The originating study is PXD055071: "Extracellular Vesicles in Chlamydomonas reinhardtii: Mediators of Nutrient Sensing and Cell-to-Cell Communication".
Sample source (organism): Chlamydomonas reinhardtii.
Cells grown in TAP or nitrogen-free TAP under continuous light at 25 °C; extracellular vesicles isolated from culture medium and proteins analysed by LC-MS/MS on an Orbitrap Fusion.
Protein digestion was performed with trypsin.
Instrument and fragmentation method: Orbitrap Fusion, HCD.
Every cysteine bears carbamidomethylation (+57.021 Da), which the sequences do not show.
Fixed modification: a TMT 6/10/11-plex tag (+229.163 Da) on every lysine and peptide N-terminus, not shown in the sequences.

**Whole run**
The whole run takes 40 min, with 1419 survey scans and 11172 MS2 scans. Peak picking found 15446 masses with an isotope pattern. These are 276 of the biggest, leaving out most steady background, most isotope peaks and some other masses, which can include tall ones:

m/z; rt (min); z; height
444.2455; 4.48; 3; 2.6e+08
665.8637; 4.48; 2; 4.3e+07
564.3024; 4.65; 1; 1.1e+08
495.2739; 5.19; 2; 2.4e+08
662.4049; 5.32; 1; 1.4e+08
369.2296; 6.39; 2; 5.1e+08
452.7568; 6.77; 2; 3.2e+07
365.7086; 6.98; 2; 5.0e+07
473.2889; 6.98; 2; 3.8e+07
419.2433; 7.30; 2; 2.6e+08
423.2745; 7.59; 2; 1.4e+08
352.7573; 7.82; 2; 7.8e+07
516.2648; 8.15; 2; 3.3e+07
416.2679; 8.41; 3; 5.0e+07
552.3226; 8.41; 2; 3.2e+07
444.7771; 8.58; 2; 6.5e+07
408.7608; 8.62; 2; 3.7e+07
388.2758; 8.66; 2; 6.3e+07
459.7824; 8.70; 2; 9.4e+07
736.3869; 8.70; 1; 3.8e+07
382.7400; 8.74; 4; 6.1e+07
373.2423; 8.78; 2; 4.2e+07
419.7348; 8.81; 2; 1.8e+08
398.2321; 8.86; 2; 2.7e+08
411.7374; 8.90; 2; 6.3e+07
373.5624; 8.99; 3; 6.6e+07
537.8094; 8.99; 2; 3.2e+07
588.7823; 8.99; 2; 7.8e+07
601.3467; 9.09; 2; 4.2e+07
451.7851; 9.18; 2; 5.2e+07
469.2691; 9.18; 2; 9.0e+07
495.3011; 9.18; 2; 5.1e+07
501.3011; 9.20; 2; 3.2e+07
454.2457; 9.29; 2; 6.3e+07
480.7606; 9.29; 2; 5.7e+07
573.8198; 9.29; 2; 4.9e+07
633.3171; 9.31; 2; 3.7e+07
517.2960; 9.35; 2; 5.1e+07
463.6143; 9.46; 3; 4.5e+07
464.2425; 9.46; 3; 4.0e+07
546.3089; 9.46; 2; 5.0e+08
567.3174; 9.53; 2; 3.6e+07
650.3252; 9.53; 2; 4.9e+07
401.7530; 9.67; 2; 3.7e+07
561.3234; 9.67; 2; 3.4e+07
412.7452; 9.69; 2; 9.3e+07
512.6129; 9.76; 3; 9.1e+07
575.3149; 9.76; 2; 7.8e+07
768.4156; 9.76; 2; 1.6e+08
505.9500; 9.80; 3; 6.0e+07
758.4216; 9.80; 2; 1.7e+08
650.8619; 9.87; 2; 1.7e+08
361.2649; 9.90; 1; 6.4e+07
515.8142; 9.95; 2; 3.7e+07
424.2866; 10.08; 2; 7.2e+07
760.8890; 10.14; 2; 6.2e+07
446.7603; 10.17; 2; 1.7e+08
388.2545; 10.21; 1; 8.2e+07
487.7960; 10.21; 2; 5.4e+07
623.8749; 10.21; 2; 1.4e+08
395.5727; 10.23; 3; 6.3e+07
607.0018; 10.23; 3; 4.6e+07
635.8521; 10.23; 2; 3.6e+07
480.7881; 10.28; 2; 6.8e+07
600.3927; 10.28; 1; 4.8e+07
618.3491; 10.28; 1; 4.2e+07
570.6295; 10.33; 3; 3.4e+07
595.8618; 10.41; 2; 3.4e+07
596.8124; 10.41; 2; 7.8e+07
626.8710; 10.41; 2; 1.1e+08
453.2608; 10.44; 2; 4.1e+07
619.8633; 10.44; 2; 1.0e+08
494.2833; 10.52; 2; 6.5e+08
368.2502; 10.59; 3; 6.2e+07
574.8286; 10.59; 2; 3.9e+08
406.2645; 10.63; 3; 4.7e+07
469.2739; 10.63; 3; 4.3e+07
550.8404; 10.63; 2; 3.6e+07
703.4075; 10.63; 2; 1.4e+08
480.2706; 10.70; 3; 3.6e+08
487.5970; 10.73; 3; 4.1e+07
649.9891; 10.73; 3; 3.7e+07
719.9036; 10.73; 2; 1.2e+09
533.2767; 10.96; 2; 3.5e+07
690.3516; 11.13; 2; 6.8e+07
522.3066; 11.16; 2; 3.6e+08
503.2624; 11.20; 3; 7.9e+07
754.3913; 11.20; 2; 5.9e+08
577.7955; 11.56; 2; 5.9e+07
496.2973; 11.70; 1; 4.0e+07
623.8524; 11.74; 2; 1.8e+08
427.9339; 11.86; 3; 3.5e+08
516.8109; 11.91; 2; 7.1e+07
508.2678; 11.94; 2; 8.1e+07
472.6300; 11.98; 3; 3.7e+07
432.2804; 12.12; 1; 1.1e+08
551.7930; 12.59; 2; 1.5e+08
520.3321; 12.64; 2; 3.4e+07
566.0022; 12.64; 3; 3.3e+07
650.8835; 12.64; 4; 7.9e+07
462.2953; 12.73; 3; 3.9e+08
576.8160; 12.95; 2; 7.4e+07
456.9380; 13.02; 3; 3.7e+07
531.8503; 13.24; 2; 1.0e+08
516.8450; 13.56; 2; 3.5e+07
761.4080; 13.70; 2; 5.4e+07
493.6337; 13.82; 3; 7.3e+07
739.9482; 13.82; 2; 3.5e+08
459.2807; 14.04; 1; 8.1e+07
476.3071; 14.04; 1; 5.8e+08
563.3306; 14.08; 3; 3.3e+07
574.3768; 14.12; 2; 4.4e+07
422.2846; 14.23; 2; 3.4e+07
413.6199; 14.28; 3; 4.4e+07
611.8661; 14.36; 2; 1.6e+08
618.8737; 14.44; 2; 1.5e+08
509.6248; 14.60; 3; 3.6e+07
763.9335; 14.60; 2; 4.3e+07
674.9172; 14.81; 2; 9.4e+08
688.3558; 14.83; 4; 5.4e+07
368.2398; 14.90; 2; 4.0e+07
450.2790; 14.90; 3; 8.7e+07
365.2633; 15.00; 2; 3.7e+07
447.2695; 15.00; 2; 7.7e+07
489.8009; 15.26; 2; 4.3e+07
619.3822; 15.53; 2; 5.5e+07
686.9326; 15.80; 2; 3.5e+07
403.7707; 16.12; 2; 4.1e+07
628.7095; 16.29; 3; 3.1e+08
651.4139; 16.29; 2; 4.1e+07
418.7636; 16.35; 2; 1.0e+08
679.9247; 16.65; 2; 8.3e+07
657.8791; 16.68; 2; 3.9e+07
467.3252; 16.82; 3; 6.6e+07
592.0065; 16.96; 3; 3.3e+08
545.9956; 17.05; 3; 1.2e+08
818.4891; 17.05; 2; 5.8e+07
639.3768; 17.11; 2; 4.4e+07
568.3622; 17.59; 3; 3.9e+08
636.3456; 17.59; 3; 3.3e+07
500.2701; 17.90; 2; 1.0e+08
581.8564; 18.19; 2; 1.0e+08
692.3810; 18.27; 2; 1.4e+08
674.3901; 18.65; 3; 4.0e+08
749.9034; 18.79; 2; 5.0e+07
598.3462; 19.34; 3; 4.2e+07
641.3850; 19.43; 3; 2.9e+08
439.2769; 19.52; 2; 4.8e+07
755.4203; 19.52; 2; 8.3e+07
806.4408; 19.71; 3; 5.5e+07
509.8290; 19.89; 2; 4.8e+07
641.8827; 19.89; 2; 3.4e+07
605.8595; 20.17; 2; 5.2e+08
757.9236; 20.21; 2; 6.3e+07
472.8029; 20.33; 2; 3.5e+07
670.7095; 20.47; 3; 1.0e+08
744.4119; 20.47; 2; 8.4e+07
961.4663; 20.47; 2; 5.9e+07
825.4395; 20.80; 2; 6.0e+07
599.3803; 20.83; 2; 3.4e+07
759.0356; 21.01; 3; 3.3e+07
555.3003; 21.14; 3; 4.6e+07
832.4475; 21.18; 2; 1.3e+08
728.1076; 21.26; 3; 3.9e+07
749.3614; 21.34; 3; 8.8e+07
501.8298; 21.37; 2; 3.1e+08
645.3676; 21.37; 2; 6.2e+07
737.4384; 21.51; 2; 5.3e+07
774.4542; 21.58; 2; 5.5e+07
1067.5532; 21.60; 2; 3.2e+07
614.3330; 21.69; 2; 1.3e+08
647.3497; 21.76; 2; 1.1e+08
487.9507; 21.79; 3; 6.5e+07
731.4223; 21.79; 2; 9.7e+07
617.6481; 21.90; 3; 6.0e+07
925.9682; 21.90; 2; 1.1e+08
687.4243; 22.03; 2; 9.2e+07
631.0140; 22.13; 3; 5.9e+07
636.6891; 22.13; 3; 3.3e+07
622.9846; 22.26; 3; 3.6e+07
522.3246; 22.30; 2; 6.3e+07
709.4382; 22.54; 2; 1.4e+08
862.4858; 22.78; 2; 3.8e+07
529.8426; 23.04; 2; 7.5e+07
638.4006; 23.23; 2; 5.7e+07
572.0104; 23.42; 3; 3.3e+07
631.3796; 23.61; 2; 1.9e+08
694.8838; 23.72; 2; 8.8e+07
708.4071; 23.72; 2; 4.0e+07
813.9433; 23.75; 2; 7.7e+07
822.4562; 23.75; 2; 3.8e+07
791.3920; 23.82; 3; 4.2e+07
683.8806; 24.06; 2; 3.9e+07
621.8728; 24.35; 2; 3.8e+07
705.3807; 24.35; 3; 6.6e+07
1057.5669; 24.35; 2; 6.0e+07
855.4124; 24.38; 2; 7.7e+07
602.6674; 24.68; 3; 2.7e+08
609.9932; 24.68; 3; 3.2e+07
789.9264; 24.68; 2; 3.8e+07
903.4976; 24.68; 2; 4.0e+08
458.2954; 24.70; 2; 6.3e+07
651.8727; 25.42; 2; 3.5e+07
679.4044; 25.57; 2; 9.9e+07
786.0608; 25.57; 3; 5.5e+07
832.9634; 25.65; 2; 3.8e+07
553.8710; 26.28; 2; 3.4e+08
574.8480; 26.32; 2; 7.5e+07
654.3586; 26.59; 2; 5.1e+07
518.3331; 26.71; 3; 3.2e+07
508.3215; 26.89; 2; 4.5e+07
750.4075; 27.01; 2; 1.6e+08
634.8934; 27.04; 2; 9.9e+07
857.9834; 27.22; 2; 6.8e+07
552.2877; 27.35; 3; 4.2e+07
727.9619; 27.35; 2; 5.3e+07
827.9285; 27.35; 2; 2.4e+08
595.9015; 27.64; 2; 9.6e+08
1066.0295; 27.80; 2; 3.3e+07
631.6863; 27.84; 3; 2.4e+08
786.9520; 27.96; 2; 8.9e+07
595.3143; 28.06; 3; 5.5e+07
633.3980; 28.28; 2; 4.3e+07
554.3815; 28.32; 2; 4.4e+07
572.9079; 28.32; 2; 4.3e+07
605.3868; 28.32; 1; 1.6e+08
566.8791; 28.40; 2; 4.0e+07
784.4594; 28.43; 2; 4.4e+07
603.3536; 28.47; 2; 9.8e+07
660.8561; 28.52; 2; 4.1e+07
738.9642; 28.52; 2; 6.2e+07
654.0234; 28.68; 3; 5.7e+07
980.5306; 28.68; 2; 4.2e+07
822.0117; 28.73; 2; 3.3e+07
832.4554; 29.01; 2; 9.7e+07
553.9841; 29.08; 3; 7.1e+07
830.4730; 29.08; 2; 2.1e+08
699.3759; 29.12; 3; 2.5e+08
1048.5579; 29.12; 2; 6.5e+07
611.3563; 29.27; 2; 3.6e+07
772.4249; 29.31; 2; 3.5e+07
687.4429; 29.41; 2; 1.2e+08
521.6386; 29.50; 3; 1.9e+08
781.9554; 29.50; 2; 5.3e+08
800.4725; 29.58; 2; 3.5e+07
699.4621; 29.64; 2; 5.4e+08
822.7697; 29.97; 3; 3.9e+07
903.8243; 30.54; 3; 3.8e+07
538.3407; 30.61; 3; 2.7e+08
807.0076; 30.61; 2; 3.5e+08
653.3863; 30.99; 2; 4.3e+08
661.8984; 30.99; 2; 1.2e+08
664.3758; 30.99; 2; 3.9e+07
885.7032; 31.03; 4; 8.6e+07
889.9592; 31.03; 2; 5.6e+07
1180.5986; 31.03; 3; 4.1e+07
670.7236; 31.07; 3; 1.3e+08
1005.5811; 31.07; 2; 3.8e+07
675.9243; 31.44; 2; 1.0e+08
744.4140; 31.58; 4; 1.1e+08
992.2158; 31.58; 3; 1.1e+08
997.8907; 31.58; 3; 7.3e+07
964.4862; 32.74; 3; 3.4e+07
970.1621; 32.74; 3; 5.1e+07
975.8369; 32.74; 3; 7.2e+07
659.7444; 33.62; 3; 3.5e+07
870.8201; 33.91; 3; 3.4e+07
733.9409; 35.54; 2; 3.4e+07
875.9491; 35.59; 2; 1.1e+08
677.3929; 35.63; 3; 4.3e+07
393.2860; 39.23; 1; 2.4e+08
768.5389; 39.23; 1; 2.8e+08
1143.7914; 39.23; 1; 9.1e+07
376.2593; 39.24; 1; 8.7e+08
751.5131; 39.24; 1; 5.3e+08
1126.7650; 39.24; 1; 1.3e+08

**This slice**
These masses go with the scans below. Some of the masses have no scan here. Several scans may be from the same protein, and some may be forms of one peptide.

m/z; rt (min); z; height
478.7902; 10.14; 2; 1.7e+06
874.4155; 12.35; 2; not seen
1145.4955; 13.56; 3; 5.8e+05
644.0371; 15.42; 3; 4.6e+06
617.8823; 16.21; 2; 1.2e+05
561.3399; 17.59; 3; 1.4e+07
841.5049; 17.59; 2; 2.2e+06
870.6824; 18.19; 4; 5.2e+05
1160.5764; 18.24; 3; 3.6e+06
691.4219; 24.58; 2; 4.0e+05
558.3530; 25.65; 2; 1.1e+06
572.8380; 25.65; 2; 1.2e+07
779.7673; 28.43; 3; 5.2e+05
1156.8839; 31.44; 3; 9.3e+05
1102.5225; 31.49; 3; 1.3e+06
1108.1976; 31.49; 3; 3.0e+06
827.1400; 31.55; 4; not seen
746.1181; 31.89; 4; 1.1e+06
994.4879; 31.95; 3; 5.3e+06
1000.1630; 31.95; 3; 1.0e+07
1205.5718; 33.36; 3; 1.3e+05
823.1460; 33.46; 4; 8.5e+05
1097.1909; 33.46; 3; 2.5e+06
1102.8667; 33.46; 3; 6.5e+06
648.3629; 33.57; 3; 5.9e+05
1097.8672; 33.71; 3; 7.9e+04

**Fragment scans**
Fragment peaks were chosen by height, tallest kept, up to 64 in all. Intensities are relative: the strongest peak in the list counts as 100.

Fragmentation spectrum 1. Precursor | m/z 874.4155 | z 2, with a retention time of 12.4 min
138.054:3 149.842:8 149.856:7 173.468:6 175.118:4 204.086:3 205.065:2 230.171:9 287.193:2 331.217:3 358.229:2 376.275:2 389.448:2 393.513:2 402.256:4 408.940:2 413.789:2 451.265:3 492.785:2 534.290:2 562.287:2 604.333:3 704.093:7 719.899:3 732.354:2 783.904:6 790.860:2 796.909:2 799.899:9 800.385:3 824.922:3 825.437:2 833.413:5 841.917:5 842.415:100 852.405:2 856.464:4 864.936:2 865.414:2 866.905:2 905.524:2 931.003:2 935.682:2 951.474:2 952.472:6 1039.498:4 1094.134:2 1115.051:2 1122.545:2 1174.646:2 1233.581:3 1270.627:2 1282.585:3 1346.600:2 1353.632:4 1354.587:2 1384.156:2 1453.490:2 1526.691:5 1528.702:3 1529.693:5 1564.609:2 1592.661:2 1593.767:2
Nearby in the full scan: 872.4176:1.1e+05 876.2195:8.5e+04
First choice: TACM(+15.99)SPTSSELYR
Probability: 75%
Assignments: 175.118 [y1], 230.171 [cleaved tag], 331.217 [b1], 402.256 [b2], 451.265 [y3], 534.290 [a3], 562.287 [b3], 732.354 [b5-CH4SO], 842.415 [precursor-CH4SO++], 865.414 [precursor-H2O++], 952.472 [y8], 1039.498 [y9], 1122.545 [y10-CH4SO]

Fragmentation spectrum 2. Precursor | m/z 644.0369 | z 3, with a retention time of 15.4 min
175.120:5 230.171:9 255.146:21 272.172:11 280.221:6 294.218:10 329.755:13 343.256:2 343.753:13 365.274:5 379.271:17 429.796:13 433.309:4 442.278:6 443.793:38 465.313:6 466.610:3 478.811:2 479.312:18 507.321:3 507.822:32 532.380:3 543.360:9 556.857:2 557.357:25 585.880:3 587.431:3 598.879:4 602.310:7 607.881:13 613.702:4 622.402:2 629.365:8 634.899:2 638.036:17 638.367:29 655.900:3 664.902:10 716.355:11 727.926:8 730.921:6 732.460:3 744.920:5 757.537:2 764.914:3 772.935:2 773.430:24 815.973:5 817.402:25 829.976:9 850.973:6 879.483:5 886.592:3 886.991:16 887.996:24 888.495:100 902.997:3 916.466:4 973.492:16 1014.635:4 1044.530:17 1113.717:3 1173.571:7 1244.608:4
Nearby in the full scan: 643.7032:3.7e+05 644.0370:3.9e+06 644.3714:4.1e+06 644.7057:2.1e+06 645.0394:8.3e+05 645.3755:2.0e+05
First choice: KVAEAGVTNCGLPR
Probability: 99%
Assignments: 175.120 [y1], 230.171 [cleaved tag], 255.146 [y2-NH3], 272.172 [y2], 294.218 [b1++], 343.753 [b2++], 379.271 [b3++], 442.278 [y4], 443.793 [b4++], 479.312 [b5++], 507.822 [b6++], 557.357 [b7++], 587.431 [b1], 598.879 [b8-H2O++], 602.310 [y5], 607.881 [b8++], 638.036 [precursor-H2O+++], 638.367 [precursor-NH3+++], 655.900 [b9-H2O++], 664.902 [b9++], 716.355 [y6], 744.920 [b10++], 757.537 [b3], 764.914 [b11-NH3++], 773.430 [b11++], 817.402 [y7], 829.976 [b12++], 916.466 [y8], 973.492 [y9], 1014.635 [b6], 1044.530 [y10], 1113.717 [b7], 1173.571 [y11], 1244.608 [y12]

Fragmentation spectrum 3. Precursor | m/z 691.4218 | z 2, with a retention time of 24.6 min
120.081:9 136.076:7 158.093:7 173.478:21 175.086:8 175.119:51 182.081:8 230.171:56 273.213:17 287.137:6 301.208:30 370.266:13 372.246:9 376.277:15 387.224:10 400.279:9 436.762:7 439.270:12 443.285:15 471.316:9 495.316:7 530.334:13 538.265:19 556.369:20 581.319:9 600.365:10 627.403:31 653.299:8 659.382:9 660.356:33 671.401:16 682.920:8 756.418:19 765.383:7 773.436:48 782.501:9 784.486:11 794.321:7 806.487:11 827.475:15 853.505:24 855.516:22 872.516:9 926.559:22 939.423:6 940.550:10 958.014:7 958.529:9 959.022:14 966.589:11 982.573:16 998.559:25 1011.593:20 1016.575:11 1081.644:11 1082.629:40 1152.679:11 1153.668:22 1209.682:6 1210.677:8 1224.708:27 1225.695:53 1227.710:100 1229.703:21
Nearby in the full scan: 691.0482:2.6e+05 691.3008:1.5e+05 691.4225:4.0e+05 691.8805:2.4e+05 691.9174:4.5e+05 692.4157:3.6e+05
First choice: AVAEALAAPALR
Probability: 99%
Assignments: 158.093 [y1-NH3], 175.119 [y1], 230.171 [cleaved tag], 273.213 [a1], 301.208 [b1], 400.279 [b2], 439.270 [y4-NH3], 471.316 [b3], 600.365 [b4], 671.401 [b5], 682.920 [precursor-NH3++], 782.501 [y8], 784.486 [b6], 855.516 [b7], 926.559 [b8], 982.573 [y10], 1081.644 [y11]

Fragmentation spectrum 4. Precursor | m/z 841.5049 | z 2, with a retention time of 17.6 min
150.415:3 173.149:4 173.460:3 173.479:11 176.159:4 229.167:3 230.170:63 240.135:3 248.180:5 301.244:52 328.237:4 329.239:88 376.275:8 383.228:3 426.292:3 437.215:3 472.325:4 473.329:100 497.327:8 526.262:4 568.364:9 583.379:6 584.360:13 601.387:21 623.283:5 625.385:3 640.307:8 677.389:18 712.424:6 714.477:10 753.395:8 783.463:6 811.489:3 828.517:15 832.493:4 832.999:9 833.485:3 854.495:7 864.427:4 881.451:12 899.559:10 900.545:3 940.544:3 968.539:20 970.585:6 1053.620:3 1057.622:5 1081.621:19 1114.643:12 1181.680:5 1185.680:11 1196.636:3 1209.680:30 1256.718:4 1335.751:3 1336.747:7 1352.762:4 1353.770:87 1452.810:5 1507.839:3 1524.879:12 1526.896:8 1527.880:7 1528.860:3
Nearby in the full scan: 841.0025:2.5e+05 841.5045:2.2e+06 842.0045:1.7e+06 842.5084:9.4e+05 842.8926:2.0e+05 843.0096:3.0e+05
First choice: VPAAGSAANIQPK
Probability: 99%
Assignments: 230.170 [cleaved tag], 240.135 [int(PAA)], 301.244 [a1], 329.239 [b1], 376.275 [y1], 426.292 [b2], 473.329 [y2], 497.327 [b3], 568.364 [b4], 583.379 [y3-H2O], 584.360 [y3-NH3], 601.387 [y3], 625.385 [b5], 677.389 [y12++], 712.424 [b6], 714.477 [y4], 783.463 [b7], 811.489 [y5-NH3], 828.517 [y5], 832.493 [precursor-H2O++], 832.999 [precursor-NH3++], 854.495 [b8], 899.559 [y6], 940.544 [a9], 968.539 [b9], 970.585 [y7], 1053.620 [a10], 1057.622 [y8], 1081.621 [b10], 1114.643 [y9], 1181.680 [a11], 1185.680 [y10], 1209.680 [b11], 1256.718 [y11], 1335.751 [y12-H2O], 1336.747 [y12-NH3], 1353.770 [y12]

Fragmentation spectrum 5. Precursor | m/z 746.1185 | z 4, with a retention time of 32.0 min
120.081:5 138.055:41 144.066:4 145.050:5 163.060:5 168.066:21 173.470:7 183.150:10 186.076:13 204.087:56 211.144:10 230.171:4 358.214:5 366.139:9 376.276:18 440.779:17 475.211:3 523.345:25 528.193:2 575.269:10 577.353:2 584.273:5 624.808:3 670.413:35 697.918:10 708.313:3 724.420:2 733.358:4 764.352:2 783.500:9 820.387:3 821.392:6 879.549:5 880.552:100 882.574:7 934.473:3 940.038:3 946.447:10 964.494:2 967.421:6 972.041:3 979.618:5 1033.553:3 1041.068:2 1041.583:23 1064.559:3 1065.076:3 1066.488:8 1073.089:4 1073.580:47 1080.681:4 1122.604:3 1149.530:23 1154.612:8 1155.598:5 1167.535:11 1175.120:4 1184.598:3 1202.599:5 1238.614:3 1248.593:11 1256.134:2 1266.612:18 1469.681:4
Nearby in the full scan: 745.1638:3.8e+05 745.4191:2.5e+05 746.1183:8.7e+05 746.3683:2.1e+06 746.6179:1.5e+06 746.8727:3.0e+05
First choice: ANDSM(+15.99)VTVPLFFK plus an N-glycan near 1038 Da; its composition is open
Probability: 90%
Assignments: 120.081 [imm(F)], 138.055 [oxonium HexNAc fragment], 144.066 [oxonium HexNAc fragment], 168.066 [oxonium HexNAc-2H2O], 183.150 [int(PL-CO)], 186.076 [oxonium HexNAc-H2O], 204.087 [oxonium HexNAc], 211.144 [int(PL)], 230.171 [cleaved tag], 358.214 [int(PLF)], 366.139 [oxonium HexHexNAc], 376.276 [y1], 440.779 [y5++], 523.345 [y2], 528.193 [oxonium Hex2HexNAc], 670.413 [y3], 764.352 [b5], 783.500 [y4], 880.552 [y5], 946.447 [b7-H2O], 972.041 [Y0++], 979.618 [y6], 1073.580 [Y1++], 1175.120 [Y2++]

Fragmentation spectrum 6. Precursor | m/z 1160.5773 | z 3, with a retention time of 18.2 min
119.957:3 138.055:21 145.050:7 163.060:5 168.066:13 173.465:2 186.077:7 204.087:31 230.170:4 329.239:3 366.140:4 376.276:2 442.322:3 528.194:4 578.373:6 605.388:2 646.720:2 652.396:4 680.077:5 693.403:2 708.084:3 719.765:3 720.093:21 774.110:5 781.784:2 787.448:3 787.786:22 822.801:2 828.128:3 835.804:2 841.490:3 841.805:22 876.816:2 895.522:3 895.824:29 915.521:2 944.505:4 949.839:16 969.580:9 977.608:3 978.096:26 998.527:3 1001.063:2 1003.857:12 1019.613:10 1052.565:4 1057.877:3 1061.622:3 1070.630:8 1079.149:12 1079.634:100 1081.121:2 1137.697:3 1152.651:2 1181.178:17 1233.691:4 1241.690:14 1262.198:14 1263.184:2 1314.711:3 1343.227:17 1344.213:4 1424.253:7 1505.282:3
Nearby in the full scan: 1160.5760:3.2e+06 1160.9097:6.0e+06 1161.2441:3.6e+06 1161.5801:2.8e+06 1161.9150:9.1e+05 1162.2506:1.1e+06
First choice: VLYN(+1524.53)VSKDTTK
Probability: 90%
Assignments: 138.055 [oxonium HexNAc fragment], 168.066 [oxonium HexNAc-2H2O], 186.077 [oxonium HexNAc-H2O], 204.087 [oxonium HexNAc], 230.170 [cleaved tag], 329.239 [b1], 366.140 [oxonium HexHexNAc], 376.276 [y1], 442.322 [b2], 528.194 [oxonium Hex2HexNAc], 578.373 [y3], 605.388 [b3], 652.396 [Y0+++], 693.403 [y4], 720.093 [Y1+++], 787.786 [Y2+++], 841.805 [Y3+++], 895.824 [Y4+++], 949.839 [Y5+++], 978.096 [Y0++], 1079.634 [Y1++], 1137.697 [y6], 1152.651 [Y1+Fuc++], 1181.178 [Y2++], 1262.198 [Y3++], 1343.227 [Y4++], 1424.253 [Y5++]

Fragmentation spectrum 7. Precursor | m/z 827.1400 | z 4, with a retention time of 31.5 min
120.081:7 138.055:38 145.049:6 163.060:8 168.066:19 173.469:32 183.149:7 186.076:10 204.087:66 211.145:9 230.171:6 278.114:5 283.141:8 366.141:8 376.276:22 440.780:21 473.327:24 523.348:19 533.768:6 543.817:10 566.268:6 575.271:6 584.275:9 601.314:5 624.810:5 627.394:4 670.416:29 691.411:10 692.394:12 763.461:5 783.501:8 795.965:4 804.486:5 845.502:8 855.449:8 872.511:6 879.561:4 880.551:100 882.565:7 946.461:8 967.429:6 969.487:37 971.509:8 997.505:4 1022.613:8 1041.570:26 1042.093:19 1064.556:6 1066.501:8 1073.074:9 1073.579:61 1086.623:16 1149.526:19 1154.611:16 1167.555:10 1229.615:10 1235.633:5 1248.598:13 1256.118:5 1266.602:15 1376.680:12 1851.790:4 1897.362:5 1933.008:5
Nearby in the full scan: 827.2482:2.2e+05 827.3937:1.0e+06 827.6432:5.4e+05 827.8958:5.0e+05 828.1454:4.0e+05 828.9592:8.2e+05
First choice: no reliable match

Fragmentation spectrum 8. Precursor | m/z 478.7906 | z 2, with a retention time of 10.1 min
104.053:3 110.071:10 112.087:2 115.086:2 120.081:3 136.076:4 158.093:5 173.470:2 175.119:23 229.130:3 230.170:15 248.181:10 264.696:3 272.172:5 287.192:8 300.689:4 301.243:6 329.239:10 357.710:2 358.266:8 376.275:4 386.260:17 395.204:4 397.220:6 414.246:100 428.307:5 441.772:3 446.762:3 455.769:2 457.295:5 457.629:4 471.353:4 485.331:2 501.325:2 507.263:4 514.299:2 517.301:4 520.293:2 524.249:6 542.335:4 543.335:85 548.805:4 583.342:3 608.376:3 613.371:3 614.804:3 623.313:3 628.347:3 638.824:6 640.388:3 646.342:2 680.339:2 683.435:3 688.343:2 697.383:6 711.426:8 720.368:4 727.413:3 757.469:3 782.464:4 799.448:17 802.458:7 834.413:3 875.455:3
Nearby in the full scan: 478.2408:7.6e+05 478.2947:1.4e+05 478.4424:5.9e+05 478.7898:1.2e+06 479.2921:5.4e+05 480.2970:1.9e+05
First choice: VVDPAAR
Probability: 65%
Assignments: 112.087 [imm(R-NH3)], 158.093 [y1-NH3], 175.119 [y1], 229.130 [y2-NH3], 230.170 [cleaved tag], 301.243 [a1], 329.239 [b1], 397.220 [y4-NH3], 414.246 [y4], 428.307 [b2], 543.335 [b3], 628.347 [y6], 640.388 [b4], 683.435 [a5], 711.426 [b5], 782.464 [b6]

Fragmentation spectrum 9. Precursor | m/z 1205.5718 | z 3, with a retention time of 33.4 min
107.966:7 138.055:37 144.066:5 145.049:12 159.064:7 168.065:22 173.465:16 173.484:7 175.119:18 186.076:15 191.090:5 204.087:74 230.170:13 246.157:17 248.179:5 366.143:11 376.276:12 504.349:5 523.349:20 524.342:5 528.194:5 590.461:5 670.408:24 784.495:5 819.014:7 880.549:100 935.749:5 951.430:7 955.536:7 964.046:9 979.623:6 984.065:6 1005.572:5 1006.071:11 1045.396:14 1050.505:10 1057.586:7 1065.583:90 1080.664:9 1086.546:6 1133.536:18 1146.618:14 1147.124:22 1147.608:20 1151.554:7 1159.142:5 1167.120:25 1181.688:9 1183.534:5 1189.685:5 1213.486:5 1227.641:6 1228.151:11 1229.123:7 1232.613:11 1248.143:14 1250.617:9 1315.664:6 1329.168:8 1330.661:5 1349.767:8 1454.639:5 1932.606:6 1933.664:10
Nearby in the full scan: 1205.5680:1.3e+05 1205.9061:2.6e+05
First choice: ANDSMVTVPLFFK carrying about 1687 Da of N-glycan of unsettled composition, taking the precursor as the M+1 isotope peak
Probability: 90%
Assignments: 138.055 [oxonium HexNAc fragment], 144.066 [oxonium HexNAc fragment], 168.065 [oxonium HexNAc-2H2O], 186.076 [oxonium HexNAc-H2O], 204.087 [oxonium HexNAc], 230.170 [cleaved tag], 366.143 [oxonium HexHexNAc], 376.276 [y1], 523.349 [y2], 528.194 [oxonium Hex2HexNAc], 670.408 [y3], 880.549 [y5], 964.046 [Y0++], 979.623 [y6], 1065.583 [Y1++], 1080.664 [y7], 1167.120 [Y2++], 1248.143 [Y3++], 1329.168 [Y4++]

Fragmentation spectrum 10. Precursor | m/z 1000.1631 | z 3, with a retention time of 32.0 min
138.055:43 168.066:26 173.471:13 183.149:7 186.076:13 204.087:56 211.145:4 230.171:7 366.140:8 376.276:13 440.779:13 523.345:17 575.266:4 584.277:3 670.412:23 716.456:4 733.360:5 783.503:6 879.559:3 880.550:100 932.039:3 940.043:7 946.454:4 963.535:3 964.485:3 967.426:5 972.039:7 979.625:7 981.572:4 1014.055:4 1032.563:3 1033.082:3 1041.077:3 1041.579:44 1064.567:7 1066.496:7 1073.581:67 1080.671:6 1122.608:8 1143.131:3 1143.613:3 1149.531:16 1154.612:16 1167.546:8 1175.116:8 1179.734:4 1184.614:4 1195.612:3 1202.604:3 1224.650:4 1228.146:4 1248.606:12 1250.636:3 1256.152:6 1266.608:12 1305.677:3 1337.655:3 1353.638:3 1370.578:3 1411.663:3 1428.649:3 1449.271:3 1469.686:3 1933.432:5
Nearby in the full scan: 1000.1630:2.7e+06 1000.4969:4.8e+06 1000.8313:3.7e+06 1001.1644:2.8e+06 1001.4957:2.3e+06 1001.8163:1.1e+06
First choice: ANDSM(+15.99)VTVPLFFK carrying about 1054 Da of N-glycan of unsettled composition, taking the precursor as the M+1 isotope peak
Probability: 90%
Assignments: 138.055 [oxonium HexNAc fragment], 168.066 [oxonium HexNAc-2H2O], 183.149 [int(PL-CO)], 186.076 [oxonium HexNAc-H2O], 204.087 [oxonium HexNAc], 211.145 [int(PL)], 230.171 [cleaved tag], 366.140 [oxonium HexHexNAc], 376.276 [y1], 440.779 [y5++], 523.345 [y2], 670.412 [y3], 783.503 [y4], 880.550 [y5], 946.454 [b7-H2O], 972.039 [Y0++], 979.625 [y6], 1073.581 [Y1++], 1080.671 [y7], 1175.116 [Y2++], 1179.734 [y8], 1256.152 [Y3++]

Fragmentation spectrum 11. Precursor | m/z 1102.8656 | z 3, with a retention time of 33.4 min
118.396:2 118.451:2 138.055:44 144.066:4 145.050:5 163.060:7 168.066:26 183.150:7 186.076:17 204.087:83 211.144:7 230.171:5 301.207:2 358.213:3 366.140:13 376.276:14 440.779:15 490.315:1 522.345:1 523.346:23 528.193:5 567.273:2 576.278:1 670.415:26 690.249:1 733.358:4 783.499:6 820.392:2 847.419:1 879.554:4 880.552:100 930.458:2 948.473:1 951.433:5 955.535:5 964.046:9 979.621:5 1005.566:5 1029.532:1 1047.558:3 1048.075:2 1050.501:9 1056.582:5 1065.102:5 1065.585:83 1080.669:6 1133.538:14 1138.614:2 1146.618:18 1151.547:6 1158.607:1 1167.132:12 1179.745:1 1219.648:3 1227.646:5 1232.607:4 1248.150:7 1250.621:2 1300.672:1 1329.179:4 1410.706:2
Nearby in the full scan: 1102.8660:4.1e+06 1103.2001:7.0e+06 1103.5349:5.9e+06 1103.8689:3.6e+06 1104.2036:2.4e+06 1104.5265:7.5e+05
First choice: ANDSMVTVPLFFK plus an N-glycan near 1379 Da; its composition is open, taking the precursor as the M+1 isotope peak
Probability: 90%
Assignments: 138.055 [oxonium HexNAc fragment], 144.066 [oxonium HexNAc fragment], 168.066 [oxonium HexNAc-2H2O], 183.150 [int(PL-CO)], 186.076 [oxonium HexNAc-H2O], 204.087 [oxonium HexNAc], 211.144 [int(PL)], 230.171 [cleaved tag], 301.207 [b1], 358.213 [int(PLF)], 366.140 [oxonium HexHexNAc], 376.276 [y1], 440.779 [y5++], 490.315 [y6++], 523.346 [y2], 528.193 [oxonium Hex2HexNAc], 670.415 [y3], 783.499 [y4], 847.419 [b6], 880.552 [y5], 930.458 [b7-H2O], 948.473 [b7], 964.046 [Y0++], 979.621 [y6], 1029.532 [b8-H2O], 1065.585 [Y1++], 1080.669 [y7], 1167.132 [Y2++], 1179.745 [y8], 1248.150 [Y3++], 1329.179 [Y4++]

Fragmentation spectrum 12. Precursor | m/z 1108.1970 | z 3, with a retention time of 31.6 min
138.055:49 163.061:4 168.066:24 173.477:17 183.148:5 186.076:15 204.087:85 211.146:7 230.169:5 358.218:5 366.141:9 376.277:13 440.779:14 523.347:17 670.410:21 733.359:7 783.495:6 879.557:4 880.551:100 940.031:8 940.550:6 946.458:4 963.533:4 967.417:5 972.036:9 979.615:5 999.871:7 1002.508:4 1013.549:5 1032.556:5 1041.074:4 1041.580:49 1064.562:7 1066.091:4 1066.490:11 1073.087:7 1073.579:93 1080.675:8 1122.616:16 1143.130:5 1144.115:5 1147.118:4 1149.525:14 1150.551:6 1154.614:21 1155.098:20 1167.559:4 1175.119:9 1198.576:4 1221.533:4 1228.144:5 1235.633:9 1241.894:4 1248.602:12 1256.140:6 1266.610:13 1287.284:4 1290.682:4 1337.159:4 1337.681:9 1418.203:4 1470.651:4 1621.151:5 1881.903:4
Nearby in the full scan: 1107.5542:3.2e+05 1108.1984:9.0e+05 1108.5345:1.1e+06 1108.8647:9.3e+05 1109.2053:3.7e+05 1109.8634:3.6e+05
First choice: ANDSM(+15.99)VTVPLFFK, glycosylated (about 1379 Da of glycan, composition uncertain), taking the precursor as the M+1 isotope peak
Probability: 90%
Assignments: 138.055 [oxonium HexNAc fragment], 168.066 [oxonium HexNAc-2H2O], 183.148 [int(PL-CO)], 186.076 [oxonium HexNAc-H2O], 204.087 [oxonium HexNAc], 211.146 [int(PL)], 230.169 [cleaved tag], 366.141 [oxonium HexHexNAc], 376.277 [y1], 440.779 [y5++], 523.347 [y2], 670.410 [y3], 783.495 [y4], 880.551 [y5], 946.458 [b7-H2O], 972.036 [Y0++], 979.615 [y6], 1073.579 [Y1++], 1080.675 [y7], 1175.119 [Y2++], 1256.140 [Y3++], 1337.159 [Y4++], 1418.203 [Y5++]

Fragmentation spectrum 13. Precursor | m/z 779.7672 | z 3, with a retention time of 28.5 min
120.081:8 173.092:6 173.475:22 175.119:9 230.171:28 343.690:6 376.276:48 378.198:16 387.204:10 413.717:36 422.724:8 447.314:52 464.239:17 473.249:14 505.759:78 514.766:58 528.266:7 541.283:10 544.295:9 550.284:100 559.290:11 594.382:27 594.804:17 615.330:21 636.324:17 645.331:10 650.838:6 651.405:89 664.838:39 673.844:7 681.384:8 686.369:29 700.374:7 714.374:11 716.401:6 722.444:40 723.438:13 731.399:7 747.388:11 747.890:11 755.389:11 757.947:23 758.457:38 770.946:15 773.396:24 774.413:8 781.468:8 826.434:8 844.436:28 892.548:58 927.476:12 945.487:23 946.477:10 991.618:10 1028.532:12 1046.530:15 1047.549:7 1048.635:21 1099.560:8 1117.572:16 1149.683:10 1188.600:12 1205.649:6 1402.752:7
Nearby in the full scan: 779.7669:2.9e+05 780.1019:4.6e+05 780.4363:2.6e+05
First choice: ADGAAASATTAATGVLGAGFAK
Probability: 99%
Assignments: 120.081 [imm(F)], 173.092 [int(AT)], 230.171 [cleaved tag], 376.276 [y1], 447.314 [y2], 473.249 [b3], 544.295 [b4], 594.382 [y3], 615.330 [b5], 651.405 [y4], 686.369 [b6], 722.444 [y5], 755.389 [b7-H2O], 773.396 [b7], 826.434 [b8-H2O], 844.436 [b8], 892.548 [y7], 927.476 [b9-H2O], 945.487 [b9], 991.618 [y8], 1028.532 [b10-H2O], 1046.530 [b10], 1048.635 [y9], 1099.560 [b11-H2O], 1117.572 [b11], 1149.683 [y10], 1188.600 [b12]

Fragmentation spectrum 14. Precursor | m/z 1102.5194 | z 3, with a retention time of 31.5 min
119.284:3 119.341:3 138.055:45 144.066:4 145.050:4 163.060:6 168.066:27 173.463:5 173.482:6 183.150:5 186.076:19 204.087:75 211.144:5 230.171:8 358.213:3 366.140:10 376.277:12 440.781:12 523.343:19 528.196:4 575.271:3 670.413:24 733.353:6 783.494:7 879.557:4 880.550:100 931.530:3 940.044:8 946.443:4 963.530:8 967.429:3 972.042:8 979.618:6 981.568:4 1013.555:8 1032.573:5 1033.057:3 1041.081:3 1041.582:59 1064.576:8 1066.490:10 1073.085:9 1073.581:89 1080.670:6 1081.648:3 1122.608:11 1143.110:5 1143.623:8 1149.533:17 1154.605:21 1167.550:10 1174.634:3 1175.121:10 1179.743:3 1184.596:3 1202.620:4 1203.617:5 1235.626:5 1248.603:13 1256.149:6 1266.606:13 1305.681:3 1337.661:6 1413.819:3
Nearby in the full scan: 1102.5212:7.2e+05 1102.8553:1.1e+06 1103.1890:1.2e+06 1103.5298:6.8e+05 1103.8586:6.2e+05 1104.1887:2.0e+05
First choice: ANDSM(+15.99)VTVPLFFK with an N-glycan of about 1362 Da, composition not settled
Probability: 90%
Assignments: 138.055 [oxonium HexNAc fragment], 144.066 [oxonium HexNAc fragment], 168.066 [oxonium HexNAc-2H2O], 183.150 [int(PL-CO)], 186.076 [oxonium HexNAc-H2O], 204.087 [oxonium HexNAc], 211.144 [int(PL)], 230.171 [cleaved tag], 358.213 [int(PLF)], 366.140 [oxonium HexHexNAc], 376.277 [y1], 440.781 [y5++], 523.343 [y2], 528.196 [oxonium Hex2HexNAc], 670.413 [y3], 783.494 [y4], 880.550 [y5], 946.443 [b7-H2O], 972.042 [Y0++], 979.618 [y6], 1073.581 [Y1++], 1080.670 [y7], 1175.121 [Y2++], 1179.743 [y8], 1256.149 [Y3++], 1413.819 [y10]

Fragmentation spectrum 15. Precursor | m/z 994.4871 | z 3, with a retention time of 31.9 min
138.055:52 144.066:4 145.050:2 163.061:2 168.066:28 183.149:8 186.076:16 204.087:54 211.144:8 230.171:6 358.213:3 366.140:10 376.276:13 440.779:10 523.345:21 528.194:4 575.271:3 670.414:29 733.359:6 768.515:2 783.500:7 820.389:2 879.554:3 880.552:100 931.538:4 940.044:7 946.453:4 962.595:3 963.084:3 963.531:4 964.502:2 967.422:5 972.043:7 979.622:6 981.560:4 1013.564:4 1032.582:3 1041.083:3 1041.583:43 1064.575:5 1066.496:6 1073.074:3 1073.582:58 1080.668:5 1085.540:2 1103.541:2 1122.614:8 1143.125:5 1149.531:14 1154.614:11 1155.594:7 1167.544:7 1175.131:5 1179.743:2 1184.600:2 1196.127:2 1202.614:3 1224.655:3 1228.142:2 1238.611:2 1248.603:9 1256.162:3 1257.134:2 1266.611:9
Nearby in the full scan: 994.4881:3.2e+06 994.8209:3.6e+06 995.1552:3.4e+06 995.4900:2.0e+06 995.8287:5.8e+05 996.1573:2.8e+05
First choice: AN(+1038.38)DSM(+15.99)VTVPLFFK
Probability: 90%
Assignments: 138.055 [oxonium HexNAc fragment], 144.066 [oxonium HexNAc fragment], 168.066 [oxonium HexNAc-2H2O], 183.149 [int(PL-CO)], 186.076 [oxonium HexNAc-H2O], 204.087 [oxonium HexNAc], 211.144 [int(PL)], 230.171 [cleaved tag], 358.213 [int(PLF)], 366.140 [oxonium HexHexNAc], 376.276 [y1], 440.779 [y5++], 523.345 [y2], 528.194 [oxonium Hex2HexNAc], 670.414 [y3], 783.500 [y4], 880.552 [y5], 946.453 [b7-H2O], 962.595 [y6-NH3], 972.043 [Y0++], 979.622 [y6], 1073.582 [Y1++], 1080.668 [y7], 1175.131 [Y2++], 1179.743 [y8]

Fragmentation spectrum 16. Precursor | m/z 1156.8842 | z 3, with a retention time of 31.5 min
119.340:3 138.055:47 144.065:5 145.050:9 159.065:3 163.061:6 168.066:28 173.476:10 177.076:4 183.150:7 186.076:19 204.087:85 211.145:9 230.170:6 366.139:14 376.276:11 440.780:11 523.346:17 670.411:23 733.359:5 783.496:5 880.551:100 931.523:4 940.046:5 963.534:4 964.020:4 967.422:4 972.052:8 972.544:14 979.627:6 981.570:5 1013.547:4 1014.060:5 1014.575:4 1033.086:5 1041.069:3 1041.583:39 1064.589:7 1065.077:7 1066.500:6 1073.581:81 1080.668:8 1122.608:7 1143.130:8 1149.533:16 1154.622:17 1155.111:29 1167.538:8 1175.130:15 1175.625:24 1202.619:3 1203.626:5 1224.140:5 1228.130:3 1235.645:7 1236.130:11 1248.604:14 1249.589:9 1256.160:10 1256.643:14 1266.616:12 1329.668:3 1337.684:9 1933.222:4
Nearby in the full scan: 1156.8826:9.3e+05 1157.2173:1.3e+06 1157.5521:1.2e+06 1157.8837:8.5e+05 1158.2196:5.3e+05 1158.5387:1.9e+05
First choice: ANDSM(+15.99)VTVPLFFK plus an N-glycan near 1525 Da; its composition is open, taking the precursor as the M+1 isotope peak
Probability: 90%
Assignments: 138.055 [oxonium HexNAc fragment], 144.065 [oxonium HexNAc fragment], 168.066 [oxonium HexNAc-2H2O], 183.150 [int(PL-CO)], 186.076 [oxonium HexNAc-H2O], 204.087 [oxonium HexNAc], 211.145 [int(PL)], 230.170 [cleaved tag], 366.139 [oxonium HexHexNAc], 376.276 [y1], 440.780 [y5++], 523.346 [y2], 670.411 [y3], 783.496 [y4], 880.551 [y5], 979.627 [y6], 1073.581 [Y1++], 1080.668 [y7], 1175.130 [Y2++], 1175.625 [Y2++ iso1], 1256.643 [b10-NH3]

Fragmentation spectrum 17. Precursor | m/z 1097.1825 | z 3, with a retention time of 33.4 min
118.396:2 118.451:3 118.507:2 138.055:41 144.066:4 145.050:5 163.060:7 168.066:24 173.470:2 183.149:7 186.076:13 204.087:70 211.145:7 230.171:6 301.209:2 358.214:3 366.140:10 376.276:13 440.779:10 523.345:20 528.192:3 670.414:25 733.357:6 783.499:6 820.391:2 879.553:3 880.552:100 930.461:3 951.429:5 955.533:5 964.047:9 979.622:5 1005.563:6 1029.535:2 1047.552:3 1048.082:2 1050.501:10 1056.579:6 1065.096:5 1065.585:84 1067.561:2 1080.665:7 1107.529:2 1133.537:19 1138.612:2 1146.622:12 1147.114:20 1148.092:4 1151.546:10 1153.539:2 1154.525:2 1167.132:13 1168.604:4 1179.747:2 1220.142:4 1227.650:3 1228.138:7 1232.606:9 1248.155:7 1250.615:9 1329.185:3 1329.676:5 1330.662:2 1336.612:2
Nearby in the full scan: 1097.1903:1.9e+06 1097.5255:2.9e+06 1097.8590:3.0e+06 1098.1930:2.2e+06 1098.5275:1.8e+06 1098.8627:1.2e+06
First choice: ANDSMVTVPLFFK plus an N-glycan near 1362 Da; its composition is open
Probability: 90%
Assignments: 138.055 [oxonium HexNAc fragment], 144.066 [oxonium HexNAc fragment], 168.066 [oxonium HexNAc-2H2O], 183.149 [int(PL-CO)], 186.076 [oxonium HexNAc-H2O], 204.087 [oxonium HexNAc], 211.145 [int(PL)], 230.171 [cleaved tag], 301.209 [b1], 358.214 [int(PLF)], 366.140 [oxonium HexHexNAc], 376.276 [y1], 440.779 [y5++], 523.345 [y2], 528.192 [oxonium Hex2HexNAc], 670.414 [y3], 783.499 [y4], 880.552 [y5], 930.461 [b7-H2O], 964.047 [Y0++], 979.622 [y6], 1029.535 [b8-H2O], 1065.585 [Y1++], 1080.665 [y7], 1138.612 [Y1+Fuc++], 1167.132 [Y2++], 1179.747 [y8], 1248.155 [Y3++], 1329.185 [Y4++], 1329.676 [Y4++ iso1]

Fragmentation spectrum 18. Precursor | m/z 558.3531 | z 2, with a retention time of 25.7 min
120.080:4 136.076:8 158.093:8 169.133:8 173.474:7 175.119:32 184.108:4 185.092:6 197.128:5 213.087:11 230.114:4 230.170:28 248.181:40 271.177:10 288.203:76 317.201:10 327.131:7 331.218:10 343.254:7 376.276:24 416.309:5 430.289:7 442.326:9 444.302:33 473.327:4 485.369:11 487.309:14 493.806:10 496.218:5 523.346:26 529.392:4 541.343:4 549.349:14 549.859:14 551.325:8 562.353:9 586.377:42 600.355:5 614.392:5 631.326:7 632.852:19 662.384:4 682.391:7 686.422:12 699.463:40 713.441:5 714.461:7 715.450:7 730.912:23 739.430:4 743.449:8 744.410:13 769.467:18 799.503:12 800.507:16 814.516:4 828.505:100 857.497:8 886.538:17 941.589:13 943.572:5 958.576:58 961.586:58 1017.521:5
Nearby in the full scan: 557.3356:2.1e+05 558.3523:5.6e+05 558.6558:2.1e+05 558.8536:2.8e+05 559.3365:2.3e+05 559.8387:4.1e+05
First choice: SLGVLELR
Probability: 99%
Assignments: 158.093 [y1-NH3], 175.119 [y1], 230.170 [cleaved tag], 271.177 [y2-NH3], 288.203 [y2], 317.201 [b1], 430.289 [b2], 487.309 [b3], 549.349 [precursor-H2O++], 586.377 [b4], 686.422 [y6], 699.463 [b5], 799.503 [y7], 800.507 [a6], 828.505 [b6], 941.589 [b7]

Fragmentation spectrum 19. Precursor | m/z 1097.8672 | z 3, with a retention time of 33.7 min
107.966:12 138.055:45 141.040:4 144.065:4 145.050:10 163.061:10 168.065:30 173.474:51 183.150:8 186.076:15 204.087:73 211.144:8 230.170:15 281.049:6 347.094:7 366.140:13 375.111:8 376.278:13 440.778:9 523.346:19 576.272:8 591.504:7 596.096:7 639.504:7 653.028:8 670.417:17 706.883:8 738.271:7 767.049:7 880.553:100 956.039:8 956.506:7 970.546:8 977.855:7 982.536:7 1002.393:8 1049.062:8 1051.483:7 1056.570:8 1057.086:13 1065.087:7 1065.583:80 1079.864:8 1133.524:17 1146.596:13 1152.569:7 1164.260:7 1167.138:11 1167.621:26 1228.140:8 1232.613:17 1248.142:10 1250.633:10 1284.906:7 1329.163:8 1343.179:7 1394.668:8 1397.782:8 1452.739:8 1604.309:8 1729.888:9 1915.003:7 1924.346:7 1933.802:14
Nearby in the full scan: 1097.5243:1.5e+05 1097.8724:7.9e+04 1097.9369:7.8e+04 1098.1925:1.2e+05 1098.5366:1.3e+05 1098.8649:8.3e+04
First choice: ANDSMVTVPLFFK plus an N-glycan near 1363 Da; its composition is open, taking the precursor as the M+2 isotope peak
Probability: 90%
Assignments: 138.055 [oxonium HexNAc fragment], 144.065 [oxonium HexNAc fragment], 168.065 [oxonium HexNAc-2H2O], 183.150 [int(PL-CO)], 186.076 [oxonium HexNAc-H2O], 204.087 [oxonium HexNAc], 211.144 [int(PL)], 230.170 [cleaved tag], 366.140 [oxonium HexHexNAc], 376.278 [y1], 440.778 [y5++], 523.346 [y2], 670.417 [y3], 880.553 [y5], 1065.583 [Y1++], 1167.138 [Y2++], 1248.142 [Y3++], 1329.163 [Y4++]

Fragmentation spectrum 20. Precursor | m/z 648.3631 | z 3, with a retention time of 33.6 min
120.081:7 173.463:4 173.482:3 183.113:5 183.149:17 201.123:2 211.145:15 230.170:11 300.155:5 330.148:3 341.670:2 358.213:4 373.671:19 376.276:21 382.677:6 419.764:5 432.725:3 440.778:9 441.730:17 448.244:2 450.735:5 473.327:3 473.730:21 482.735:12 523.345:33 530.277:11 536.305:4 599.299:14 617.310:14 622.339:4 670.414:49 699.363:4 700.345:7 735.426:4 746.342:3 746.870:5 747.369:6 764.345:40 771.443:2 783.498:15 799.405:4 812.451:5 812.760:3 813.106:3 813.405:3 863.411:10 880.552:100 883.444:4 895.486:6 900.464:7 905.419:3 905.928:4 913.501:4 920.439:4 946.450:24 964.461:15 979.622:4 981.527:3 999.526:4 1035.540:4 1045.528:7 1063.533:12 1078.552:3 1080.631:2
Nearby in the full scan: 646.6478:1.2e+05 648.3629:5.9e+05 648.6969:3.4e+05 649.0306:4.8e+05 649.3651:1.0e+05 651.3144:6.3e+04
First choice: ANDSM(+15.99)VTVPLFFK
Probability: 99%
Assignments: 120.081 [imm(F)], 183.113 [int(VT-H2O)], 183.149 [int(PL-CO)], 201.123 [int(VT)], 211.145 [int(PL)], 230.170 [cleaved tag], 358.213 [int(PLF)], 376.276 [y1], 440.778 [y5++], 523.345 [y2], 530.277 [b3], 599.299 [b4-H2O], 617.310 [b4], 670.414 [y3], 700.345 [b5-CH4SO], 746.342 [b5-H2O], 764.345 [b5], 783.498 [y4], 863.411 [b6], 880.552 [y5], 900.464 [b7-CH4SO], 946.450 [b7-H2O], 964.461 [b7], 979.622 [y6], 999.526 [b8-CH4SO], 1035.540 [a8], 1045.528 [b8-H2O], 1063.533 [b8]

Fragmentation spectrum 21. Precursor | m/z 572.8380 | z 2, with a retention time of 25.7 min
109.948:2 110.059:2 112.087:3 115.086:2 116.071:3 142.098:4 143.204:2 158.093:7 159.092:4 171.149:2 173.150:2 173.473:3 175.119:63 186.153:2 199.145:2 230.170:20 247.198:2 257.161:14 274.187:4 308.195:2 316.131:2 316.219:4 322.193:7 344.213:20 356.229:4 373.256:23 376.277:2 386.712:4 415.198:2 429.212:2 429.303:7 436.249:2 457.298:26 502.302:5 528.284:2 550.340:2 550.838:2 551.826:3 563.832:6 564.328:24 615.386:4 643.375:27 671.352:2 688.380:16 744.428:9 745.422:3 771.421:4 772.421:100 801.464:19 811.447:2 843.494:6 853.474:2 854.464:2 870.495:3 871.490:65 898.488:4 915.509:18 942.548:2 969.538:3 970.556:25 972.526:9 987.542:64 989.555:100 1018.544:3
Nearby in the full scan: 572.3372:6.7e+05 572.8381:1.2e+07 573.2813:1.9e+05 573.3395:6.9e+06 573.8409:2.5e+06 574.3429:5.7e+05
First choice: NLWEVVR
Probability: 99%
Assignments: 112.087 [imm(R-NH3)], 158.093 [y1-NH3], 159.092 [imm(W)], 171.149 [int(VV-CO)], 175.119 [y1], 199.145 [int(VV)], 230.170 [cleaved tag], 257.161 [y2-NH3], 274.187 [y2], 316.131 [int(WE)], 316.219 [a1], 344.213 [b1], 356.229 [y3-NH3], 373.256 [y3], 415.198 [int(WEV)], 429.212 [int(LWE)], 429.303 [a2], 457.298 [b2], 502.302 [y4], 528.284 [int(LWEV)], 563.832 [precursor-H2O++], 564.328 [precursor-NH3++], 615.386 [a3], 643.375 [b3], 671.352 [y5-NH3], 688.380 [y5], 744.428 [a4], 772.421 [b4], 801.464 [y6], 843.494 [a5], 853.474 [b5-H2O], 854.464 [b5-NH3], 871.490 [b5], 970.556 [b6]

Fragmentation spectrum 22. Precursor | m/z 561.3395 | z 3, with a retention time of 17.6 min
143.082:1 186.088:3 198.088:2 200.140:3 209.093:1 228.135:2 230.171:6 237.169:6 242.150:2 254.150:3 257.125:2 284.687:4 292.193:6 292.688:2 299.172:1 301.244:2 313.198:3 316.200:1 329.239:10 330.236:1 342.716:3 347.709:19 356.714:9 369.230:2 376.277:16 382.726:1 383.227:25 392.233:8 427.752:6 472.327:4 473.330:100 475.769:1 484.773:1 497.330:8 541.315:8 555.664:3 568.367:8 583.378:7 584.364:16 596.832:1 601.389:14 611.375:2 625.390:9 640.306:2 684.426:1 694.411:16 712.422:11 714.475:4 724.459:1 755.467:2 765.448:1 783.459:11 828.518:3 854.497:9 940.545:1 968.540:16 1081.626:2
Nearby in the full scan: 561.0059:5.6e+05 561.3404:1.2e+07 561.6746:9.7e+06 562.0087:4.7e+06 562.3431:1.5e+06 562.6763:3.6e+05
The same neutral mass as scan 4, at another charge and at about the same time. Shared peaks include that scan's b8, b9, b10, y1, y2, y3, y4 and y5.
First choice: VPAAGSAANIQPK
Probability: 99%
Assignments: 143.082 [int(AA)], 186.088 [int(AN)], 200.140 [int(NI-CO)], 228.135 [int(NI)], 230.171 [cleaved tag], 237.169 [y2++], 242.150 [int(IQ)], 257.125 [int(AAN)], 292.688 [y3-NH3++], 299.172 [int(ANI)], 301.244 [a1], 329.239 [b1], 376.277 [y1], 473.330 [y2], 497.330 [b3], 555.664 [precursor-NH3+++], 568.367 [b4], 583.378 [y3-H2O], 584.364 [y3-NH3], 601.389 [y3], 625.390 [b5], 684.426 [a6], 694.411 [b6-H2O], 712.422 [b6], 714.475 [y4], 755.467 [a7], 765.448 [b7-H2O], 783.459 [b7], 828.518 [y5], 854.497 [b8], 940.545 [a9], 968.540 [b9], 1081.626 [b10]

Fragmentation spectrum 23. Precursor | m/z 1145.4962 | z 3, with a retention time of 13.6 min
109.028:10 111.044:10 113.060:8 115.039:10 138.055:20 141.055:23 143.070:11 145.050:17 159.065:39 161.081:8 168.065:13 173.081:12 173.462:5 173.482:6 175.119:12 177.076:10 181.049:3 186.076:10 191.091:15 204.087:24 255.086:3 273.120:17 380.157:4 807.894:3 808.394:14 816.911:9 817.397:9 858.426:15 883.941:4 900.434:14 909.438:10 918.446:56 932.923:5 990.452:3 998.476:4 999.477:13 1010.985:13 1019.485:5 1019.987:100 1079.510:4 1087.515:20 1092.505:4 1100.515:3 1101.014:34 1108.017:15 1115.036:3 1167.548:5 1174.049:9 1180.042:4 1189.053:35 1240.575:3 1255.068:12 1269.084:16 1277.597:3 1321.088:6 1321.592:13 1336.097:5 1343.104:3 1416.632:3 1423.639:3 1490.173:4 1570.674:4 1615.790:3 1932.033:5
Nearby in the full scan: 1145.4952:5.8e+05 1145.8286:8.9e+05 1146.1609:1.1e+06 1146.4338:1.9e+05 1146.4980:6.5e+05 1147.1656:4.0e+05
First choice: unknown

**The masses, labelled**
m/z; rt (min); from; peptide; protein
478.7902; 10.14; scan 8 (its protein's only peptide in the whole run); VVDPAAR (uncertain); ACB domain-containing protein (A0A2K3E021), if the peptide is right (rests on one peptide)
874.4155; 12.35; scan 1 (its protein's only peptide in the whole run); TACM(+15.99)SPTSSELYR (uncertain); Nephrocystin 3-like N-terminal domain-containing protein (A0A2K3DUD7), if the peptide is right (rests on one peptide)
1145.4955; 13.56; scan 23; unknown; -
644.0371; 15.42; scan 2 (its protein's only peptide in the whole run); KVAEAGVTNCGLPR; Uncharacterized protein (A0A2K3DMU7) (rests on one peptide)
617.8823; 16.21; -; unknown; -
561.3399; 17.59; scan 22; VPAAGSAANIQPK; Flagellar associated protein (A0A2K3E0C1)
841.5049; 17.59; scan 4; VPAAGSAANIQPK; Flagellar associated protein (A0A2K3E0C1)
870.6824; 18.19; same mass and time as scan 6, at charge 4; VLYN(+1524.53)VSKDTTK; Flagellar associated protein (A0A2K3E0C1)
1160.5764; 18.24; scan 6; VLYN(+1524.53)VSKDTTK; Flagellar associated protein (A0A2K3E0C1)
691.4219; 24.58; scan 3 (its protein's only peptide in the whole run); AVAEALAAPALR; Flagellar associated protein (A0A2K3DES5) (rests on one peptide)
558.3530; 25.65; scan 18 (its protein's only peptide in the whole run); SLGVLELR; isoleucine--tRNA ligase (A0A2K3CW82) (rests on one peptide)
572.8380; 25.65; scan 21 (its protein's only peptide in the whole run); NLWEVVR; ABC transporter domain-containing protein (A0A2K3CXR7) (rests on one peptide)
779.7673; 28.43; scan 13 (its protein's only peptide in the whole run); ADGAAASATTAATGVLGAGFAK; Uncharacterized protein (A0A2K3DVC5) (rests on one peptide)
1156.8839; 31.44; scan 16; ANDSM(+15.99)VTVPLFFK, glycosylated (about 1525 Da of glycan, composition uncertain), taking the precursor as the M+1 isotope peak; Flagellar associated protein (A0A2K3E0C1)
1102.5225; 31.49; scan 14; ANDSM(+15.99)VTVPLFFK with an N-glycan of about 1362 Da, composition not settled; Flagellar associated protein (A0A2K3E0C1)
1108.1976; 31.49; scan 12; ANDSM(+15.99)VTVPLFFK plus an N-glycan near 1379 Da; its composition is open, taking the precursor as the M+1 isotope peak; Flagellar associated protein (A0A2K3E0C1)
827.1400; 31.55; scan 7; unknown; -
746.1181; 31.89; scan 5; ANDSM(+15.99)VTVPLFFK, glycosylated (about 1038 Da of glycan, composition uncertain); Flagellar associated protein (A0A2K3E0C1)
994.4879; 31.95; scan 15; AN(+1038.38)DSM(+15.99)VTVPLFFK; Flagellar associated protein (A0A2K3E0C1)
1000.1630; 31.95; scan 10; ANDSM(+15.99)VTVPLFFK with an N-glycan of about 1054 Da, composition not settled, taking the precursor as the M+1 isotope peak; Flagellar associated protein (A0A2K3E0C1)
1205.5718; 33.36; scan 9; ANDSMVTVPLFFK with an N-glycan of about 1687 Da, composition not settled, taking the precursor as the M+1 isotope peak; Flagellar associated protein (A0A2K3E0C1)
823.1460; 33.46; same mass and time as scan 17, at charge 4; ANDSMVTVPLFFK carrying about 1362 Da of N-glycan of unsettled composition; Flagellar associated protein (A0A2K3E0C1)
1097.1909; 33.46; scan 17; ANDSMVTVPLFFK plus an N-glycan near 1362 Da; its composition is open; Flagellar associated protein (A0A2K3E0C1)
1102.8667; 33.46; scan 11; ANDSMVTVPLFFK plus an N-glycan near 1379 Da; its composition is open, taking the precursor as the M+1 isotope peak; Flagellar associated protein (A0A2K3E0C1)
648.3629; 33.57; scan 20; ANDSM(+15.99)VTVPLFFK; Flagellar associated protein (A0A2K3E0C1)
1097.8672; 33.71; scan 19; ANDSMVTVPLFFK plus an N-glycan near 1363 Da; its composition is open, taking the precursor as the M+2 isotope peak; Flagellar associated protein (A0A2K3E0C1)

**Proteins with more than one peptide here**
- Scans 4, 5, 6, 9, 10, 11, 12, 14, 15, 16, 17, 19, 20 and 22: 3 peptides of Flagellar associated protein (CHLRE_02g077800v5, A0A2K3E0C1). These scans cover residues 663-675, 717-727 and 747-759 of its 813 residues.